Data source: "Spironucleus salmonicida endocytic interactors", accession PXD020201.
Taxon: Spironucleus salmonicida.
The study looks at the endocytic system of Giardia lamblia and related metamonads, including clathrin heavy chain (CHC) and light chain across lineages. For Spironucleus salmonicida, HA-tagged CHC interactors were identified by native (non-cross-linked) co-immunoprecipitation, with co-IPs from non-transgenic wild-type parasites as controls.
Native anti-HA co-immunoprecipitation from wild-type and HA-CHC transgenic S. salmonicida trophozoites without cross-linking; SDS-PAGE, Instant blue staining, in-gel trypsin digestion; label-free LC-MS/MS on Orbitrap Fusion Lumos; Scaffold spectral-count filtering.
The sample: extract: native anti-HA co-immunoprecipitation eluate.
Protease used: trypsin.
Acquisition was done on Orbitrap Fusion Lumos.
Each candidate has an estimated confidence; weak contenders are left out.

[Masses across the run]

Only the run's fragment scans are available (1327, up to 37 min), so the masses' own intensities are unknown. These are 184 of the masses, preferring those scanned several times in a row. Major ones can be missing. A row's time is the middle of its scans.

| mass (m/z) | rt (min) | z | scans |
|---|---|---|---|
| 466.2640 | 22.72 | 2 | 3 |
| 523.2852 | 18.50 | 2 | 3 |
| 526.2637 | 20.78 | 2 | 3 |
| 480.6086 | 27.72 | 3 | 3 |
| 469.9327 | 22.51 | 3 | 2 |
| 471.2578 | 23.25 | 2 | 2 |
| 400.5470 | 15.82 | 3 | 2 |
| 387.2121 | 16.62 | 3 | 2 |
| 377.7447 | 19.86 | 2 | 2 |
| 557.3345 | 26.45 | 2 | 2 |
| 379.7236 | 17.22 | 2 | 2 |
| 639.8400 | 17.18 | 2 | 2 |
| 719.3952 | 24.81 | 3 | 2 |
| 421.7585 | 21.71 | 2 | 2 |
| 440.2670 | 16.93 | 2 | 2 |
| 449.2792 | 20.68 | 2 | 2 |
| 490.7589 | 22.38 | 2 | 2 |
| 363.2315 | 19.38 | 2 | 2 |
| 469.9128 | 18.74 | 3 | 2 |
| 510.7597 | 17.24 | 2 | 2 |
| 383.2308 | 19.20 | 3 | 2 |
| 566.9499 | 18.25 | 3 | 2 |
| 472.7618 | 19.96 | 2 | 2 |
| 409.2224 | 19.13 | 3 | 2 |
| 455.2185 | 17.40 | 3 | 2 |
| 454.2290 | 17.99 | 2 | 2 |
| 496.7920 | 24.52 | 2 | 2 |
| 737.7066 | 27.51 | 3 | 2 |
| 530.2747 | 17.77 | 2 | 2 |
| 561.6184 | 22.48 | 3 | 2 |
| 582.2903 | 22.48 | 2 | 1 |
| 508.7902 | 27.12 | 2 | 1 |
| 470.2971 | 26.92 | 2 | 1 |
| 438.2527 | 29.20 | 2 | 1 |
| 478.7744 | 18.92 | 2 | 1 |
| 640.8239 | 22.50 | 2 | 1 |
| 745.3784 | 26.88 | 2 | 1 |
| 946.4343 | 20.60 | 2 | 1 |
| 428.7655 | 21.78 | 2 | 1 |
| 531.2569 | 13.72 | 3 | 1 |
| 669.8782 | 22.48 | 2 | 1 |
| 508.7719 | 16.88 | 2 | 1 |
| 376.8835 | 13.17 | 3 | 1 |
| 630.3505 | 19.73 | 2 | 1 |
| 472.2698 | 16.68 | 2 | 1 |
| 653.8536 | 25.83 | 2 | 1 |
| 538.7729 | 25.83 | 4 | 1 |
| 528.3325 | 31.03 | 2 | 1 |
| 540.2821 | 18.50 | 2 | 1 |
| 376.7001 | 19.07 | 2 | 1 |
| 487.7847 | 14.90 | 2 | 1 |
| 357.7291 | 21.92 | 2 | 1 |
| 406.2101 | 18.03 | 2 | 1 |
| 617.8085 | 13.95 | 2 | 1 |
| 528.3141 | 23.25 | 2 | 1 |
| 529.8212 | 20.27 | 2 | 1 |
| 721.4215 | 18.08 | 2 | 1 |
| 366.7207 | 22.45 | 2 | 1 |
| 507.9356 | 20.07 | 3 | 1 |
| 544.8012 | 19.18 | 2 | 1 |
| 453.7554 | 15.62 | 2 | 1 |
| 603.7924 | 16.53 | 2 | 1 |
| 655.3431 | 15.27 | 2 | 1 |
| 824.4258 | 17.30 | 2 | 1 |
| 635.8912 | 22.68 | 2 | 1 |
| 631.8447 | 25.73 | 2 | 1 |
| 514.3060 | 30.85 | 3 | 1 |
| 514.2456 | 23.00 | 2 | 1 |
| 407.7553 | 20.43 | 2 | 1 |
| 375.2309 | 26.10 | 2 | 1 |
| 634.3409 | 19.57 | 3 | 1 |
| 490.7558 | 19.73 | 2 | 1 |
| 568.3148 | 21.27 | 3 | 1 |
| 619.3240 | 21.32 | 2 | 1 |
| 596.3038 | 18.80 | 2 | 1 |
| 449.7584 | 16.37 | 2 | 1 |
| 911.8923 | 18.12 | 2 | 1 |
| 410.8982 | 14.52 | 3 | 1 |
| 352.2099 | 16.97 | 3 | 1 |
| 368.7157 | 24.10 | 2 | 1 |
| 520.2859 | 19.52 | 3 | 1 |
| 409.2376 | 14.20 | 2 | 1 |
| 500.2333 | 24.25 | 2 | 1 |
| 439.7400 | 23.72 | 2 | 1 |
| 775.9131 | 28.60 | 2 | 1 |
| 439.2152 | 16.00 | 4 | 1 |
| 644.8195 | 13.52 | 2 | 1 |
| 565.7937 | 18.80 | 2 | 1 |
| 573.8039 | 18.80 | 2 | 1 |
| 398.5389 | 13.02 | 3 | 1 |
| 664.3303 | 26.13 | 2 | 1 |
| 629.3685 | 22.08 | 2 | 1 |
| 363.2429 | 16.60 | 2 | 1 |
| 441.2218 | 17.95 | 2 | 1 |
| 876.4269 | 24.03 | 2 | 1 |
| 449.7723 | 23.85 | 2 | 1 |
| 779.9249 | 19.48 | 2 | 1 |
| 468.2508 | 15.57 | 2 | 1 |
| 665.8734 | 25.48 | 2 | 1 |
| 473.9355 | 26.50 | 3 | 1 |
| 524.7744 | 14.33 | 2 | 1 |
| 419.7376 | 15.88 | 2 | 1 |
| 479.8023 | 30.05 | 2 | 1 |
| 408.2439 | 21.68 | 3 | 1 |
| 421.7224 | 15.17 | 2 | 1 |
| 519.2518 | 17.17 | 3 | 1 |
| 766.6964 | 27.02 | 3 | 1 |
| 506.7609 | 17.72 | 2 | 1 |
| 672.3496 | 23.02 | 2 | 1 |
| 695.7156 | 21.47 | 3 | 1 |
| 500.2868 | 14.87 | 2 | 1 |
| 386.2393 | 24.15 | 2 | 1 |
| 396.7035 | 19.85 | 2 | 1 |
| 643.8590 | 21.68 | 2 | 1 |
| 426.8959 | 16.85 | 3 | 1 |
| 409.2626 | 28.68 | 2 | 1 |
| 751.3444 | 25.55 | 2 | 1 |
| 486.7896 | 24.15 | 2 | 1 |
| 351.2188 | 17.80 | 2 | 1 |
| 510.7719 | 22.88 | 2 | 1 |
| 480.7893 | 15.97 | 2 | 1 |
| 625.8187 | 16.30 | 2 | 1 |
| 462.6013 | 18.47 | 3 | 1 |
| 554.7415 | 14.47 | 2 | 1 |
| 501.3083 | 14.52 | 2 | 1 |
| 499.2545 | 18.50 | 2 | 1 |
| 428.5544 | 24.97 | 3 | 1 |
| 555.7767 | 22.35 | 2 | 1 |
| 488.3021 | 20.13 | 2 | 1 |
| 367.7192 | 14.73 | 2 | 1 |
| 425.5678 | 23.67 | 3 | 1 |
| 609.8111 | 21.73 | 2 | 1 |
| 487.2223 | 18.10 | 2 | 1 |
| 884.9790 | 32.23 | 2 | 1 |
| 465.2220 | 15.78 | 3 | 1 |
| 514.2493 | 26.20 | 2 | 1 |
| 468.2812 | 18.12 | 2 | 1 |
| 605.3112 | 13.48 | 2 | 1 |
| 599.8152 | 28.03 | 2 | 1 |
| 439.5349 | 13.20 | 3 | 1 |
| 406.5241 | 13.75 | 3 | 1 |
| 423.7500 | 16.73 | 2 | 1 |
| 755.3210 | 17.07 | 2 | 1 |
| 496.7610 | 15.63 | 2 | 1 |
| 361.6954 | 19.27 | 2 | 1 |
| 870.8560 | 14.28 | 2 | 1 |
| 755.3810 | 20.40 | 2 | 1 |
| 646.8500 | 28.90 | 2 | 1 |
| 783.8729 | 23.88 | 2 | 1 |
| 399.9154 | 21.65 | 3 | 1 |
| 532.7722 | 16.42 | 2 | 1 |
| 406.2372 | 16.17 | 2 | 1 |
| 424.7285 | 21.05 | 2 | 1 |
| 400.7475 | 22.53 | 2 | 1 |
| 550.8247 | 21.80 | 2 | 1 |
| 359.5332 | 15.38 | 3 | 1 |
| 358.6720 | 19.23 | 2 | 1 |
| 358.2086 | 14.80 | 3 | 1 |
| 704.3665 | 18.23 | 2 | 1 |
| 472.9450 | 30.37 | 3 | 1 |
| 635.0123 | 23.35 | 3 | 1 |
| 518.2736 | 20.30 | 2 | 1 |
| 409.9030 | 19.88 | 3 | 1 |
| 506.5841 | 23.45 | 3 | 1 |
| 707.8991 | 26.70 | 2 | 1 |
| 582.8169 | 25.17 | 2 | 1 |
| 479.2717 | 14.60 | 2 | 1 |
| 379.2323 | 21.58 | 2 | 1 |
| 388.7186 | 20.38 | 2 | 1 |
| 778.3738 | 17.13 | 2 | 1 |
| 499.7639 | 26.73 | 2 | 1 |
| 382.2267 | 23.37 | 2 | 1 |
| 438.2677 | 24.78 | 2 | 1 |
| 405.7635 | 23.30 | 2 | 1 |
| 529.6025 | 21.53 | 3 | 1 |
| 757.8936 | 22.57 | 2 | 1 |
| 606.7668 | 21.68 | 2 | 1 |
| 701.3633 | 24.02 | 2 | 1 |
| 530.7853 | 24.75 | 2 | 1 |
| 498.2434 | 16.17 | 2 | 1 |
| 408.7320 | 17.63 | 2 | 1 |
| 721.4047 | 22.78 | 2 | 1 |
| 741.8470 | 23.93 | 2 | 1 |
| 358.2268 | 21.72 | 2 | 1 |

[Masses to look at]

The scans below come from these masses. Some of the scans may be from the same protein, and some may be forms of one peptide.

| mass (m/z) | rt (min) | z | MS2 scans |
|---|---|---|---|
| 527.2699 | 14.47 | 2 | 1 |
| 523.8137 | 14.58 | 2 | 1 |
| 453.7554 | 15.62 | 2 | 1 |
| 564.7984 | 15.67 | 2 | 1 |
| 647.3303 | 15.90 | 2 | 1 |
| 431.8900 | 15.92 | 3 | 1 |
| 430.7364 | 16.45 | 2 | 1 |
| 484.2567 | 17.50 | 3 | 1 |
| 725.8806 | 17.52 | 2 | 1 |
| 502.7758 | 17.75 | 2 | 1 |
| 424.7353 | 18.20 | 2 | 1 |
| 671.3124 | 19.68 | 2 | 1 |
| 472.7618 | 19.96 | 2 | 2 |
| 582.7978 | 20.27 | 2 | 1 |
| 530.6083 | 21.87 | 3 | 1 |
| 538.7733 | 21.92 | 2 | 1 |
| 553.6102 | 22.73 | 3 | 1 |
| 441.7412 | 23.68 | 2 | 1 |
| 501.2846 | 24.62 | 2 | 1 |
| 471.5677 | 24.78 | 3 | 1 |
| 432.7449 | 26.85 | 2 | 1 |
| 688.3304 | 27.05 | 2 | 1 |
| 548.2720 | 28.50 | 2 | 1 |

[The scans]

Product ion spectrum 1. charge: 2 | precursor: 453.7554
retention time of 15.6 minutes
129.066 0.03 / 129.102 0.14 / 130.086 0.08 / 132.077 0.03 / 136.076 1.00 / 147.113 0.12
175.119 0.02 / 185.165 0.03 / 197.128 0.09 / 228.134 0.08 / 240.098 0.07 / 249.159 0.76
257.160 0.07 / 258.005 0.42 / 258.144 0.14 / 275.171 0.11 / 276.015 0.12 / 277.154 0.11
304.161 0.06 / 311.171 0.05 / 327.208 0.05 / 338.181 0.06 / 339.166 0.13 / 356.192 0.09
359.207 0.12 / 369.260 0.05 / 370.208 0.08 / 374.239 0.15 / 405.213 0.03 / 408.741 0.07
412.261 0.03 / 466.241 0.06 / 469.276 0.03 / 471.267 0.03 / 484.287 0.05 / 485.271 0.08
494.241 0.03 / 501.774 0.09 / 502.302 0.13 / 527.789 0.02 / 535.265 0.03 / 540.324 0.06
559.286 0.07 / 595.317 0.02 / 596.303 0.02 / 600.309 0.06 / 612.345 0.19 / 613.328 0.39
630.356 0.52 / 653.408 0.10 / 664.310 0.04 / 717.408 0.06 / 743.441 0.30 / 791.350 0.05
Top hit: YLQQVQK - almost certain, 99%
Source protein: Uncharacterized protein (SS50377_16846, V6LRR9)
Annotation: 136.076 imm. Y; 249.159 a2; 630.356 y5; 613.328 y5-NH3; 743.441 y6; 374.239 y3; 258.144 y2-NH3; 129.102 y1-H2O; 502.302 y4; 147.113 y1; 277.154 b2; 275.171 y2; 356.192 int QQV; 130.086 y1-NH3; 485.271 y4-NH3; 228.134 int QV; 370.208 int LQQ; 257.160 y2-H2O; 484.287 y4-H2O; 405.213 b3; 469.276 int LQQV

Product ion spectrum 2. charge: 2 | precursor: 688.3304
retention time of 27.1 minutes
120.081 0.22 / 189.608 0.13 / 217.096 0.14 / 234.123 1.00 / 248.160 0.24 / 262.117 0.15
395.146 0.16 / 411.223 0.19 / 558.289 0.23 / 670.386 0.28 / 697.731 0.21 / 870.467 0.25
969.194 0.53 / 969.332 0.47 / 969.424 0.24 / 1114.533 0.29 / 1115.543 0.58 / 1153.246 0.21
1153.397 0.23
Top hit: NFEDAQIFYTK - almost certain, 99%
Source protein: Small glutamine-rich tetratricopeptide repeat-containing protein (SS50377_18306, V6LE80)
Annotation: 234.123 a2; 1114.533 y9; 870.467 y7; 248.160 y2; 558.289 y4; 120.081 imm. F; 411.223 y3; 262.117 b2

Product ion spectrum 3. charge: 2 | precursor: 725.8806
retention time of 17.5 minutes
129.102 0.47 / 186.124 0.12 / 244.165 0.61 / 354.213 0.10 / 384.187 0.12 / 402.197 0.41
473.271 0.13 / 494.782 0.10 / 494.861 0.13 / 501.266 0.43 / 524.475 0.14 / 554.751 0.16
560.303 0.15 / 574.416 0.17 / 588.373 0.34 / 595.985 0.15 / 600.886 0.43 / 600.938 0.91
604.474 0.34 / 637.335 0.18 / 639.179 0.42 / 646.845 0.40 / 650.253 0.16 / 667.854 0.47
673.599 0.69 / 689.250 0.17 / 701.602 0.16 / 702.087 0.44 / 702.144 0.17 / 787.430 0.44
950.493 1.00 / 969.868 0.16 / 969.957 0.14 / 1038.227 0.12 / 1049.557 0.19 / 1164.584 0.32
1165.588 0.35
Top hit: TGKDVYNLSTQPK - almost certain, 99%
Source protein: Uncharacterized protein (SS50377_16846, V6LRR9)
Annotation: 950.493 y8; 244.165 y2; 129.102 y1-H2O; 787.430 y7; 501.266 b5; 402.197 b4; 646.845 y11²⁺; 1165.588 y10 13C; 1164.584 y10; 1049.557 y9; 560.303 y5; 473.271 y4; 384.187 b4-H2O; 354.213 y3-H2O

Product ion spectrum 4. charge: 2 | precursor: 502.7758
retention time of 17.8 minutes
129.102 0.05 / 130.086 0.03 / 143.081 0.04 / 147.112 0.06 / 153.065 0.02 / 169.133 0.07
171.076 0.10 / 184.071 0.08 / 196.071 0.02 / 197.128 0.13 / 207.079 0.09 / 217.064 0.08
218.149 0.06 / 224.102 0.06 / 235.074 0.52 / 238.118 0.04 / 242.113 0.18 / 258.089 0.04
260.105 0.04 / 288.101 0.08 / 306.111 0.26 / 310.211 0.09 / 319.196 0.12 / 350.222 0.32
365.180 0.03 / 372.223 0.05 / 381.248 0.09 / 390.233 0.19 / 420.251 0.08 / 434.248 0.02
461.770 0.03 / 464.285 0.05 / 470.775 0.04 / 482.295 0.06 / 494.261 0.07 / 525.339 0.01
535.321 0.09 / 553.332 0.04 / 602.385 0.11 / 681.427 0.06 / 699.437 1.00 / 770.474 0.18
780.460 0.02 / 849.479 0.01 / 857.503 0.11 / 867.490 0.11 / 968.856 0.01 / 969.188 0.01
Top hit: M[Oxidation]SAPVIATAK - almost certain, 99%
Source protein: Ribosomal protein L13 (SS50377_18978, V6LAZ2)
Annotation: 699.437 y7; 235.074 b2; 350.222 y7²⁺; 306.111 b3; 390.233 y4; 242.113 b3-CH4SO; 770.474 y8; 197.128 int PV; 319.196 y3; 602.385 y6; 857.503 y9; 171.076 b2-CH4SO; 207.079 a2; 310.211 int PVI; 381.248 int APVI; 217.064 b2-H2O; 288.101 b3-H2O; 420.251 y9-H2O²⁺; 169.133 int PV-CO; 494.261 p-NH3²⁺; 482.295 int PVIAT; 218.149 y2; 681.427 y7-H2O; 147.112 y1; 129.102 y1-H2O; 372.223 y4-H2O; 470.775 p-CH4SO²⁺; 553.332 int PVIATA; 130.086 y1-NH3

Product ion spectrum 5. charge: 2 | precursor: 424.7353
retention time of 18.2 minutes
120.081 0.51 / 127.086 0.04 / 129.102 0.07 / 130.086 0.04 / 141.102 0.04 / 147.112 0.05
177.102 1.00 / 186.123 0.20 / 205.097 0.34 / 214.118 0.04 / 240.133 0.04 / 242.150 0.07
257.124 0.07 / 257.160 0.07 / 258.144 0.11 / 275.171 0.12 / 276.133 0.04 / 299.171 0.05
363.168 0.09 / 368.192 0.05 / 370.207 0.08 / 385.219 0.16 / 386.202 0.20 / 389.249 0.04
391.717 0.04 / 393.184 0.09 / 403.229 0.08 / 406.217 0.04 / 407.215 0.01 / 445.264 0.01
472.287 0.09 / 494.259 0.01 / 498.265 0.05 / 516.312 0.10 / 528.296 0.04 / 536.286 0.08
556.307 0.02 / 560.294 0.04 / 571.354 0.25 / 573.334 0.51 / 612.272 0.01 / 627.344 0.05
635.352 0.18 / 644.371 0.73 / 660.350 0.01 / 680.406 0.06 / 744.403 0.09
Top hit: GFAGIQQK - almost certain, 99%
Source protein: Uncharacterized protein (SS50377_18660, V6LDR5)
Annotation: 177.102 a2; 644.371 y6; 573.334 y5; 120.081 imm. F; 205.097 b2; 386.202 y3-NH3; 385.219 y3-H2O; 275.171 y2; 258.144 y2-NH3; 516.312 y4; 403.229 y3; 370.207 int IQQ; 257.124 int QQ; 257.160 y2-H2O; 129.102 y1-H2O; 242.150 int IQ; 299.171 int GIQ; 147.112 y1; 627.344 y6-NH3; 276.133 b3; 130.086 y1-NH3; 556.307 y5-NH3

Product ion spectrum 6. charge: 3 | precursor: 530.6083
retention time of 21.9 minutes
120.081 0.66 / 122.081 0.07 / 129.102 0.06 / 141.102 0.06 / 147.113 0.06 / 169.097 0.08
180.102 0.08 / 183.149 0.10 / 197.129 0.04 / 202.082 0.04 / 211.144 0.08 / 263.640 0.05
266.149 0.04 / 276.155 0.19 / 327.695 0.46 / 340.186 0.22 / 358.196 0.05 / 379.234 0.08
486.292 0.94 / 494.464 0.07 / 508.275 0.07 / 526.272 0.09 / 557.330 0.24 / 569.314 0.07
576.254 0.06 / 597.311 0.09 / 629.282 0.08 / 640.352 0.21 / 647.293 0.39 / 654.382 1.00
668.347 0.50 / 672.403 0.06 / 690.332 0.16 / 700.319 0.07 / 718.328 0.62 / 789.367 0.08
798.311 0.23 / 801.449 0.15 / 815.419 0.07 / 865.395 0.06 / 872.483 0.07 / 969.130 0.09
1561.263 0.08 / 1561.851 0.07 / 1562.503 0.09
Top hit: NLFIDDEEKLPEK - highly likely, 90%
Source protein: Uncharacterized protein (SS50377_14407, V6LMB4)
Annotation: 486.292 y4; 120.081 imm. F; 340.186 int LPE; 276.155 y2; 129.102 y1-H2O; 147.113 y1

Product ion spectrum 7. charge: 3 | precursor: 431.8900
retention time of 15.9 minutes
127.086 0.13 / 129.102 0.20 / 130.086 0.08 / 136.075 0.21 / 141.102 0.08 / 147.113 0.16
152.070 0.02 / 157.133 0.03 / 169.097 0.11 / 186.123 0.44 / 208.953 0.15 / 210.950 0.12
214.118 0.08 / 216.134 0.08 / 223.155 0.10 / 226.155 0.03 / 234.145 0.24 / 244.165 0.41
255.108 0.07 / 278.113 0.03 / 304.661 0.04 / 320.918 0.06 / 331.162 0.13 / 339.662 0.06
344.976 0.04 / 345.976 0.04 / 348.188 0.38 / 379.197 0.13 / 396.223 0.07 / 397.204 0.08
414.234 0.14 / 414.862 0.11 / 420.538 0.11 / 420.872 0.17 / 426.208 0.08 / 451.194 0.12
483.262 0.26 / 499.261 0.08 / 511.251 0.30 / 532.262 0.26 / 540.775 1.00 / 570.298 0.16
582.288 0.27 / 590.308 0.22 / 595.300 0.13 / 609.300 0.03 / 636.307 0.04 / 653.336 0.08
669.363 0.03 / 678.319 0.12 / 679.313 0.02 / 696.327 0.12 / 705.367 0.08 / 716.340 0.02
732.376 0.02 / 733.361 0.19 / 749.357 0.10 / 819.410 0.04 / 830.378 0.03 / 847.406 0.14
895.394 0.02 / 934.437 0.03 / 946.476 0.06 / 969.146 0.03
Top hit: NVDRLNAYNSK - almost certain, 99%
Source protein: Ribosomal protein L13 (SS50377_18978, V6LAZ2)
Annotation: 540.775 y9²⁺; 186.123 a2; 348.188 y3; 511.251 y4; 582.288 y5; 532.262 y9-NH3²⁺; 483.262 y8²⁺; 234.145 y2; 590.308 y10²⁺; 136.075 imm. Y; 129.102 y1-H2O; 147.113 y1; 331.162 y3-NH3; 678.319 y6-H2O; 696.327 y6; 499.261 int DRLN; 130.086 y1-NH3; 214.118 b2; 216.134 y2-H2O; 946.476 b8; 339.662 y6-H2O²⁺; 278.113 int YN

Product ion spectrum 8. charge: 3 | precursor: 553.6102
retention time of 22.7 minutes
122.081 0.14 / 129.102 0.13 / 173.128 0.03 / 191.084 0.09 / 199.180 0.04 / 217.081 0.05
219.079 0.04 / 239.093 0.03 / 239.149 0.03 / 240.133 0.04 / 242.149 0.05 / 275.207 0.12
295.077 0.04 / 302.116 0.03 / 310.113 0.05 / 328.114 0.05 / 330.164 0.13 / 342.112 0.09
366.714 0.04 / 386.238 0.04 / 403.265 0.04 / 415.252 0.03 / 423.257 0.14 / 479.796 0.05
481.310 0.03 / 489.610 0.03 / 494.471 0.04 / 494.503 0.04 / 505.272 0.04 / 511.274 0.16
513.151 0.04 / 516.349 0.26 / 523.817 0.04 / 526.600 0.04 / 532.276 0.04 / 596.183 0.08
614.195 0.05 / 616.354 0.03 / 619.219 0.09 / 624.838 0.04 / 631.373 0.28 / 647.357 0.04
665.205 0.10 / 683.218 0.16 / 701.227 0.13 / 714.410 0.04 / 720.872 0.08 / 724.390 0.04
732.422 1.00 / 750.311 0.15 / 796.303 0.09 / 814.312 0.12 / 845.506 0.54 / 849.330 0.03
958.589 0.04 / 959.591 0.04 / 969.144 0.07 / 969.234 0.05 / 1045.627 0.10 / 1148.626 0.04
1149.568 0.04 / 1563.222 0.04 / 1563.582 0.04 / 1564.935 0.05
Top hit: no confident match

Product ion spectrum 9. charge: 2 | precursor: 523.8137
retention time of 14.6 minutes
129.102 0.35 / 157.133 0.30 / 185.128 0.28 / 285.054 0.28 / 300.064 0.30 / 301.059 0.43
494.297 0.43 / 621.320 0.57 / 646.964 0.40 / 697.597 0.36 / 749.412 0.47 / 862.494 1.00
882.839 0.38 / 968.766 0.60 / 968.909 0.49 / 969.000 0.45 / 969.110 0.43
Top hit: AILKTSNTAK - highly likely, 90%
Source protein: Vacuolar protein sorting 26 (SS50377_17155, V6LHP5)
Annotation: 862.494 y8; 621.320 y6; 749.412 y7; 129.102 y1-H2O; 157.133 a2; 185.128 b2

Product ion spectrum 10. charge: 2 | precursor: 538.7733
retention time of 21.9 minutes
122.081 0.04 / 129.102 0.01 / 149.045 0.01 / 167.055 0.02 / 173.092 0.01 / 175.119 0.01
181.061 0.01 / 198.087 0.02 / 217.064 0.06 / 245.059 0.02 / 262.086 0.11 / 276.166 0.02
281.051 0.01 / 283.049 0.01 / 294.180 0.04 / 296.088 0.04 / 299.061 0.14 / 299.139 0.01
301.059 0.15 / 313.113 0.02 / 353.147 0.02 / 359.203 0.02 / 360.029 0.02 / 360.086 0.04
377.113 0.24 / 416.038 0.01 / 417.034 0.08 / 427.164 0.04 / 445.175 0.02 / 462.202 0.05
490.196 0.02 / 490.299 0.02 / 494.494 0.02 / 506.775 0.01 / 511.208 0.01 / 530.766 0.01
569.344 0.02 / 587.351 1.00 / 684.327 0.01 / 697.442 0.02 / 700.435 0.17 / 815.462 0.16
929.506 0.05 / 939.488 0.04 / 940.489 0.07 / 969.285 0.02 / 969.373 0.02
Top hit: M[Oxidation]NDIPTLTR - almost certain, 99%
Source protein: Ankyrin repeat-containing protein (SS50377_16261, V6LJR1)
Annotation: 587.351 y5; 377.113 b3; 700.435 y6; 815.462 y7; 262.086 b2; 462.202 a4; 929.506 y8; 360.086 b3-NH3; 294.180 y5²⁺; 490.299 y4; 569.344 y5-H2O; 313.113 b3-CH4SO; 490.196 b4; 245.059 b2-NH3; 198.087 b2-CH4SO; 276.166 y2; 506.775 p-CH4SO²⁺; 175.119 y1

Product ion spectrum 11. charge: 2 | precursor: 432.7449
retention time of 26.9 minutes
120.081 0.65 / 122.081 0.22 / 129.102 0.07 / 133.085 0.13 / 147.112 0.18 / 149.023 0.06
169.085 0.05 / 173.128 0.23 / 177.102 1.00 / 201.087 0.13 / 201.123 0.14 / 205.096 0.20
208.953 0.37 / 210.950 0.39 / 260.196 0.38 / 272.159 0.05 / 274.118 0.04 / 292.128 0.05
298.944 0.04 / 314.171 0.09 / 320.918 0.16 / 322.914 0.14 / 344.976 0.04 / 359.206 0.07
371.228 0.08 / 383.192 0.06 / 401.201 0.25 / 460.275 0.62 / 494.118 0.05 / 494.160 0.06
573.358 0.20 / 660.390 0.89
Top hit: GFSIAELK - almost certain, 99%
Source protein: Ribosomal protein L13 (SS50377_18978, V6LAZ2)
Annotation: 177.102 a2; 660.390 y6; 120.081 imm. F; 460.275 y4; 260.196 y2; 401.201 int SIAE; 173.128 int SI-CO; 205.096 b2; 573.358 y5; 147.112 y1; 201.123 int SI; 201.087 int AE; 314.171 int IAE; 371.228 y3-H2O; 129.102 y1-H2O; 292.128 b3; 272.159 int SIA; 274.118 b3-H2O

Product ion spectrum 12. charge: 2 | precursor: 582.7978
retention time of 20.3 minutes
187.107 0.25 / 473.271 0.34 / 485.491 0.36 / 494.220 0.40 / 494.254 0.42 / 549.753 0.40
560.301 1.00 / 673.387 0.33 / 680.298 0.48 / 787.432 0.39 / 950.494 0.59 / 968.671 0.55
Compared with scan 3, this peptide measures about 286.17 Da lighter. The peaks in common include that scan's y4, y5, y7 and y8.
Top hit: DVYNLSTQPK - almost certain, 99%
Source protein: Uncharacterized protein (SS50377_16846, V6LRR9)
Annotation: 560.301 y5; 950.494 y8; 787.432 y7; 473.271 y4; 673.387 y6; 187.107 a2

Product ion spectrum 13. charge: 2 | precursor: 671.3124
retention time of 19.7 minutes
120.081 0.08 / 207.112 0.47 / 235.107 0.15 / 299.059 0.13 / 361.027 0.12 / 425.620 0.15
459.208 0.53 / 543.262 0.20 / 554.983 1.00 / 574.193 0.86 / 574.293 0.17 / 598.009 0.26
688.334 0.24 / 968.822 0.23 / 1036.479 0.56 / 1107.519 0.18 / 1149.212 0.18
Top hit: SFASNFNAQNGGK - highly likely, 90%
Source protein: protein disulfide-isomerase (SS50377_17852, V6LE32)
Annotation: 1036.479 y10; 207.112 a2; 688.334 y7; 1107.519 y11; 574.293 y6; 235.107 b2; 120.081 imm. F

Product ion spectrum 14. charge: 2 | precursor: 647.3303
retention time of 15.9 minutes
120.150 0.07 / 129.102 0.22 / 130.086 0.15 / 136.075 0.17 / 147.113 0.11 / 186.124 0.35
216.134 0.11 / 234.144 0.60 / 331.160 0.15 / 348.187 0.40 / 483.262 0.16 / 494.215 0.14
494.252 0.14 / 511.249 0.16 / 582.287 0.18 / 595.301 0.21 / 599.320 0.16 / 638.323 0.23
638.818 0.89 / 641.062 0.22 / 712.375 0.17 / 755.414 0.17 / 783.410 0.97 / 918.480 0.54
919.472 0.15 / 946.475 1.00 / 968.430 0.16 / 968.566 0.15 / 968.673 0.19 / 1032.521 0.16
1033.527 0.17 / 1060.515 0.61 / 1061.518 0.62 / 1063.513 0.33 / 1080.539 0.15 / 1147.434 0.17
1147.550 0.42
The same neutral mass as scan 7, at another charge and at about the same time. The peaks in common include that scan's b8, y1, y2, y3, y4, y5 and y8²⁺.
Top hit: NVDRLNAYNSK - almost certain, 99%
Source protein: Ribosomal protein L13 (SS50377_18978, V6LAZ2)
Annotation: 946.475 b8; 783.410 b7; 638.818 p-NH3²⁺; 1061.518 b9 13C; 1060.515 b9; 234.144 y2; 918.480 a8; 1147.550 b10; 348.187 y3; 186.124 a2; 1063.513 y9-NH3; 638.323 p-H2O²⁺; 129.102 y1-H2O; 582.287 y5; 755.414 a7; 1033.527 a9 13C; 712.375 b6; 136.075 imm. Y; 1032.521 a9; 483.262 y8²⁺; 511.249 y4; 331.160 y3-NH3; 130.086 y1-NH3; 1080.539 y9; 216.134 y2-H2O; 147.113 y1

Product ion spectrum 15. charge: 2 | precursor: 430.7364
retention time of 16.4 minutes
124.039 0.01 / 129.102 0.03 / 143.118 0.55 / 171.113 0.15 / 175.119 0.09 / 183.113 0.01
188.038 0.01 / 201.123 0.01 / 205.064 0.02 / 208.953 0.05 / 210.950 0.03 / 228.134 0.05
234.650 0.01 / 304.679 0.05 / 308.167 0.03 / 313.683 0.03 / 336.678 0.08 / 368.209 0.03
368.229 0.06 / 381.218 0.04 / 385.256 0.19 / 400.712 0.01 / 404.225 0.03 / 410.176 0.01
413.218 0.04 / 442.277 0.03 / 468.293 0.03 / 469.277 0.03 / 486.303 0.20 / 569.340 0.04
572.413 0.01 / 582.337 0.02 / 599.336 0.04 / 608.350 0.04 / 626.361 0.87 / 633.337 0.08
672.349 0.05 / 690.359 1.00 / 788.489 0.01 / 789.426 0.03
Top hit: AVGM[Oxidation]TPIR - almost certain, 99%
Source protein: Ribosomal protein L13 (SS50377_18978, V6LAZ2)
Annotation: 690.359 y6; 626.361 y6-CH4SO; 143.118 a2; 486.303 y4; 385.256 y3; 171.113 b2; 175.119 y1; 633.337 y5; 336.678 y6-H2O²⁺; 368.229 y3-NH3; 228.134 b3; 672.349 y6-H2O; 569.340 y5-CH4SO; 469.277 y4-NH3; 789.426 y7; 468.293 y4-H2O; 308.167 y5-H2O²⁺; 205.064 int GM[Oxidation]; 234.650 y4-H2O²⁺

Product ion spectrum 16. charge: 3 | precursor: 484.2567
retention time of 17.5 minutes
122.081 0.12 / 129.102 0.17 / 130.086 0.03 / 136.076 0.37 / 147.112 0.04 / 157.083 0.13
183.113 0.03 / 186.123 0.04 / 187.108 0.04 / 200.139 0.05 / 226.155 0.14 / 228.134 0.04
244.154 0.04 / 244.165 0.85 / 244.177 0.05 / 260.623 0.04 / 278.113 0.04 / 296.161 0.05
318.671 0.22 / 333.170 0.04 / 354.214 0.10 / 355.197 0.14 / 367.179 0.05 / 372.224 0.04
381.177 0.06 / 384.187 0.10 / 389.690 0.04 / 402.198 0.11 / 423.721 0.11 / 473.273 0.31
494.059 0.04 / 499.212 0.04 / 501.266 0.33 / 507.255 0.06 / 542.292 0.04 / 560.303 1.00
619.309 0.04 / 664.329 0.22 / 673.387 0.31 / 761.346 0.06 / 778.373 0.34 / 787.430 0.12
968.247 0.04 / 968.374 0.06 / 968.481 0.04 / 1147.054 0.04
Same neutral mass as scan 3, in a different charge state and at about the same time. The peaks in common include that scan's b4, b5, y2, y4, y5 and y7.
Top hit: TGKDVYNLSTQPK - almost certain, 99%
Source protein: Uncharacterized protein (SS50377_16846, V6LRR9)
Annotation: 560.303 y5; 244.165 y2; 136.076 imm. Y; 778.373 b7; 501.266 b5; 473.273 y4; 673.387 y6; 664.329 b6; 129.102 y1-H2O; 226.155 y2-H2O; 355.197 y3-NH3; 787.430 y7; 402.198 b4; 384.187 b4-H2O; 354.214 y3-H2O; 381.177 b7-NH3²⁺; 761.346 b7-NH3; 372.224 y3; 186.123 int GK; 389.690 b7²⁺; 278.113 int YN; 228.134 y4-H2O²⁺; 147.112 y1; 542.292 y5-H2O; 130.086 y1-NH3

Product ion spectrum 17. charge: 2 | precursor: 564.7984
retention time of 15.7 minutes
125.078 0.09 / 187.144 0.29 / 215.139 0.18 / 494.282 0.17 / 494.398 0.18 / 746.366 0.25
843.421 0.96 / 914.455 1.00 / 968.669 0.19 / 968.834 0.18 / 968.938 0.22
Top hit: TIAPAENSTPK - highly likely, 90%
Source protein: protein disulfide-isomerase (SS50377_17852, V6LE32)
Annotation: 914.455 y9; 843.421 y8; 187.144 a2; 746.366 y7; 215.139 b2

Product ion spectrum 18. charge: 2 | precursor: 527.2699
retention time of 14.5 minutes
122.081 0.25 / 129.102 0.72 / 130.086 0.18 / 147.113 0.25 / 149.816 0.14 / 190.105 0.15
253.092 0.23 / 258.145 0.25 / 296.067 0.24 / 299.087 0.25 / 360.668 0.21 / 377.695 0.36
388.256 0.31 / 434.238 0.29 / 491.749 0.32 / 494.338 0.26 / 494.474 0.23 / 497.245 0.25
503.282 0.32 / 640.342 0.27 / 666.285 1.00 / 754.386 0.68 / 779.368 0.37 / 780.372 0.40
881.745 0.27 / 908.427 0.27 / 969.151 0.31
Top hit: ADINHDIQK - almost certain, 99%
Source protein: Uncharacterized protein (SS50377_16846, V6LRR9)
Annotation: 666.285 b6; 129.102 y1-H2O; 754.386 y6; 779.368 b7; 377.695 y6²⁺; 491.749 y8²⁺; 503.282 y4; 388.256 y3; 434.238 y7²⁺; 640.342 y5; 258.145 y2-NH3; 147.113 y1; 253.092 int HD; 130.086 y1-NH3

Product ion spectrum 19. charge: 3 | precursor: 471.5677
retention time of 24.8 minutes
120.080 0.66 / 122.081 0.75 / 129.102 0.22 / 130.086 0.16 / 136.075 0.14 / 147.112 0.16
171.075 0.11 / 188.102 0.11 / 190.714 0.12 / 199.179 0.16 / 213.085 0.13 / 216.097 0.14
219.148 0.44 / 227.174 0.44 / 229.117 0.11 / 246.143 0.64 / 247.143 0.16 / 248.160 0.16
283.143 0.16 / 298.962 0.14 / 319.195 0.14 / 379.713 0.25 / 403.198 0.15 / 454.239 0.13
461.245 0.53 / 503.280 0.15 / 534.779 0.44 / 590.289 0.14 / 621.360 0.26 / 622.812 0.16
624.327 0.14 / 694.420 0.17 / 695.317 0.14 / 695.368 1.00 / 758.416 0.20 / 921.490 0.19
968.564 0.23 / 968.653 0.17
Top hit: NTEFYHLM[Oxidation]LTK - almost certain, 99%
Source protein: Uncharacterized protein (SS50377_16846, V6LRR9)
Annotation: 120.080 imm. F; 461.245 y7²⁺; 534.779 y8²⁺; 621.360 y5; 379.713 y6²⁺; 129.102 y1-H2O; 758.416 y6; 921.490 y7; 694.420 y6-CH4SO; 130.086 y1-NH3; 147.112 y1; 248.160 y2; 590.289 y9-H2O²⁺; 216.097 b2; 136.075 imm. Y; 188.102 a2

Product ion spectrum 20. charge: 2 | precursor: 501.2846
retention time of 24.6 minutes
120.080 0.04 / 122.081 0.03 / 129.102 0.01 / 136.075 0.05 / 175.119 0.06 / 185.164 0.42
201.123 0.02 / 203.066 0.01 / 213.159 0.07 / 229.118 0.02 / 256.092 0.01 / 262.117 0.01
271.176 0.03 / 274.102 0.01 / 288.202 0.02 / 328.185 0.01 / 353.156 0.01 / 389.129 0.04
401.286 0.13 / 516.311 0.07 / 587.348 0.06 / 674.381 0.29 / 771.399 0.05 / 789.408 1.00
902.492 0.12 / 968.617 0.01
Top hit: VIDSADILR - almost certain, 99%
Source protein: Fructokinase (SS50377_15261, V6LM84)
Annotation: 789.408 y7; 185.164 a2; 674.381 y6; 401.286 y3; 902.492 y8; 213.159 b2; 516.311 y4; 587.348 y5; 175.119 y1; 771.399 y7-H2O; 389.129 int DSAD; 271.176 y2-NH3; 288.202 y2; 229.118 int ID; 201.123 int ID-CO; 328.185 b3; 256.092 int DSA-H2O; 274.102 int DSA; 203.066 int DS

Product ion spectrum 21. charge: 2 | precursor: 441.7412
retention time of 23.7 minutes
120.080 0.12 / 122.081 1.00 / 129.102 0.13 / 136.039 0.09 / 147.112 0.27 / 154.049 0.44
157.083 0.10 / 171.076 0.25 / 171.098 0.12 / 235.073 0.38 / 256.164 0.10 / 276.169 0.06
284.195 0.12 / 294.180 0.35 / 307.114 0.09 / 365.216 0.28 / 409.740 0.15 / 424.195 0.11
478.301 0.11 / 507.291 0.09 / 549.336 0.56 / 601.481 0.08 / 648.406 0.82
Top hit: SM[Oxidation]VALAFK - almost certain, 99%
Source protein: Fructokinase (SS50377_15261, V6LM84)
Annotation: 648.406 y6; 549.336 y5; 235.073 b2; 294.180 y2; 365.216 y3; 147.112 y1; 171.076 b2-CH4SO; 409.740 p-CH4SO²⁺; 129.102 y1-H2O; 120.080 imm. F; 284.195 int VAL; 478.301 y4; 256.164 int ALA; 276.169 y2-H2O

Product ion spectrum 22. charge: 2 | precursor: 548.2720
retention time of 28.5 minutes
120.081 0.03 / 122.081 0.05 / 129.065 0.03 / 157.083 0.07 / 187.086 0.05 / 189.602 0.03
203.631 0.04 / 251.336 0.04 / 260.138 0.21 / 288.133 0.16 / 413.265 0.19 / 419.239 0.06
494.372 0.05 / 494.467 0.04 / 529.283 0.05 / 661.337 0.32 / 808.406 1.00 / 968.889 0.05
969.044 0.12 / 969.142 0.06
Top hit: TWFNQPFR - highly likely, 90%
Source protein: Ribosomal protein L13 (SS50377_18978, V6LAZ2)
Annotation: 808.406 y6; 661.337 y5; 260.138 a2; 288.133 b2; 419.239 y3; 120.081 imm. F

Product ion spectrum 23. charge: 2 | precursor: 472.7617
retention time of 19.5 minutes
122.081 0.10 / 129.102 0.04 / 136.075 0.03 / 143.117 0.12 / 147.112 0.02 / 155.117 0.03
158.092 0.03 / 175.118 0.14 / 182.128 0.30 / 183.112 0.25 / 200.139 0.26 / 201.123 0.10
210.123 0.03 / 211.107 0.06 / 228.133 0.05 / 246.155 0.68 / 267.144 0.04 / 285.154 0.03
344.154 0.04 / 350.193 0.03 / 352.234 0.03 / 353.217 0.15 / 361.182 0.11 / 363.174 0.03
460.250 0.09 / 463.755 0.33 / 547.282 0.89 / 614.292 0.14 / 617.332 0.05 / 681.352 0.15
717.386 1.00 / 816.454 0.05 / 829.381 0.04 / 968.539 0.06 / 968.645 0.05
Top hit: QVGISVDAR - almost certain, 99%
Source protein: Ribosomal protein L13 (SS50377_18978, V6LAZ2)
Annotation: 717.386 y7; 547.282 y5; 246.155 y2; 463.755 p-H2O²⁺; 200.139 a2; 183.112 int IS-H2O; 681.352 b7-H2O; 175.118 y1; 361.182 y3; 201.123 int IS; 460.250 y4; 211.107 b2-NH3; 228.133 b2; 816.454 y8; 267.144 b3-H2O; 344.154 y3-NH3; 285.154 b3; 210.123 b2-H2O; 350.193 y7-H2O²⁺; 158.092 y1-NH3

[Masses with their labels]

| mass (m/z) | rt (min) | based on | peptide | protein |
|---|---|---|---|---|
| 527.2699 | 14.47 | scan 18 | ADINHDIQK | Uncharacterized protein (V6LRR9) |
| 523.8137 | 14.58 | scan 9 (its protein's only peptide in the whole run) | AILKTSNTAK | Vacuolar protein sorting 26 (V6LHP5) (rests on one peptide) |
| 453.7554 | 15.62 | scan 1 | YLQQVQK | Uncharacterized protein (V6LRR9) |
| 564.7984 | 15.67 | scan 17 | TIAPAENSTPK | protein disulfide-isomerase (V6LE32) |
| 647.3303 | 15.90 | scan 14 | NVDRLNAYNSK | Ribosomal protein L13 (V6LAZ2) |
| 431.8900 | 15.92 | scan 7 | NVDRLNAYNSK | Ribosomal protein L13 (V6LAZ2) |
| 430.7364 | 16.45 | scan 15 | AVGM[Oxidation]TPIR | Ribosomal protein L13 (V6LAZ2) |
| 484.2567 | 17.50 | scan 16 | TGKDVYNLSTQPK | Uncharacterized protein (V6LRR9) |
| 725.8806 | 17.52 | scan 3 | TGKDVYNLSTQPK | Uncharacterized protein (V6LRR9) |
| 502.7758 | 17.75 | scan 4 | M[Oxidation]SAPVIATAK | Ribosomal protein L13 (V6LAZ2) |
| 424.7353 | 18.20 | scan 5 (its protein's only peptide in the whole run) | GFAGIQQK | Uncharacterized protein (V6LDR5) (rests on one peptide) |
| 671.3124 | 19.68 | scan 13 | SFASNFNAQNGGK | protein disulfide-isomerase (V6LE32) |
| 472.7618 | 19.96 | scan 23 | QVGISVDAR | Ribosomal protein L13 (V6LAZ2) |
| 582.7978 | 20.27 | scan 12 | DVYNLSTQPK | Uncharacterized protein (V6LRR9) |
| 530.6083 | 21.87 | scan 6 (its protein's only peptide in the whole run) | NLFIDDEEKLPEK | Uncharacterized protein (V6LMB4) (rests on one peptide) |
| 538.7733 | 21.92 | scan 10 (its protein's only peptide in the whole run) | M[Oxidation]NDIPTLTR | Ankyrin repeat-containing protein (V6LJR1) (rests on one peptide) |
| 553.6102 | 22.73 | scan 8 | unknown | - |
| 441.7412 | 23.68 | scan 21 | SM[Oxidation]VALAFK | Fructokinase (V6LM84) |
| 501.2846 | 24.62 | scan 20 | VIDSADILR | Fructokinase (V6LM84) |
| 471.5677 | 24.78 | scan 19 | NTEFYHLM[Oxidation]LTK | Uncharacterized protein (V6LRR9) |
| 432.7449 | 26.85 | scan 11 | GFSIAELK | Ribosomal protein L13 (V6LAZ2) |
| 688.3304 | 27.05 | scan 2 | NFEDAQIFYTK | Small glutamine-rich tetratricopeptide repeat-containing protein (V6LE80) |
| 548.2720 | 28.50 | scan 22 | TWFNQPFR | Ribosomal protein L13 (V6LAZ2) |

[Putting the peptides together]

- Scans 1, 3, 12, 16, 18 and 19: 5 peptides of Uncharacterized protein (SS50377_16846, V6LRR9). These scans cover residues 46-58, 142-157 and 239-249 of its 273 residues.
- Scans 4, 7, 11, 14, 15, 22 and 23: 6 peptides of Ribosomal protein L13 (SS50377_18978, V6LAZ2). These scans cover residues 26-33, 76-91, 94-102, 114-124 and 151-160 of its 198 residues.
- Scans 13 and 17: 2 peptides of protein disulfide-isomerase (SS50377_17852, V6LE32). These scans cover residues 240-252 and 338-348 of its 348 residues.
- Scans 20 and 21: 2 peptides of Fructokinase (SS50377_15261, V6LM84). These scans cover residues 79-86 and 160-168 of its 287 residues.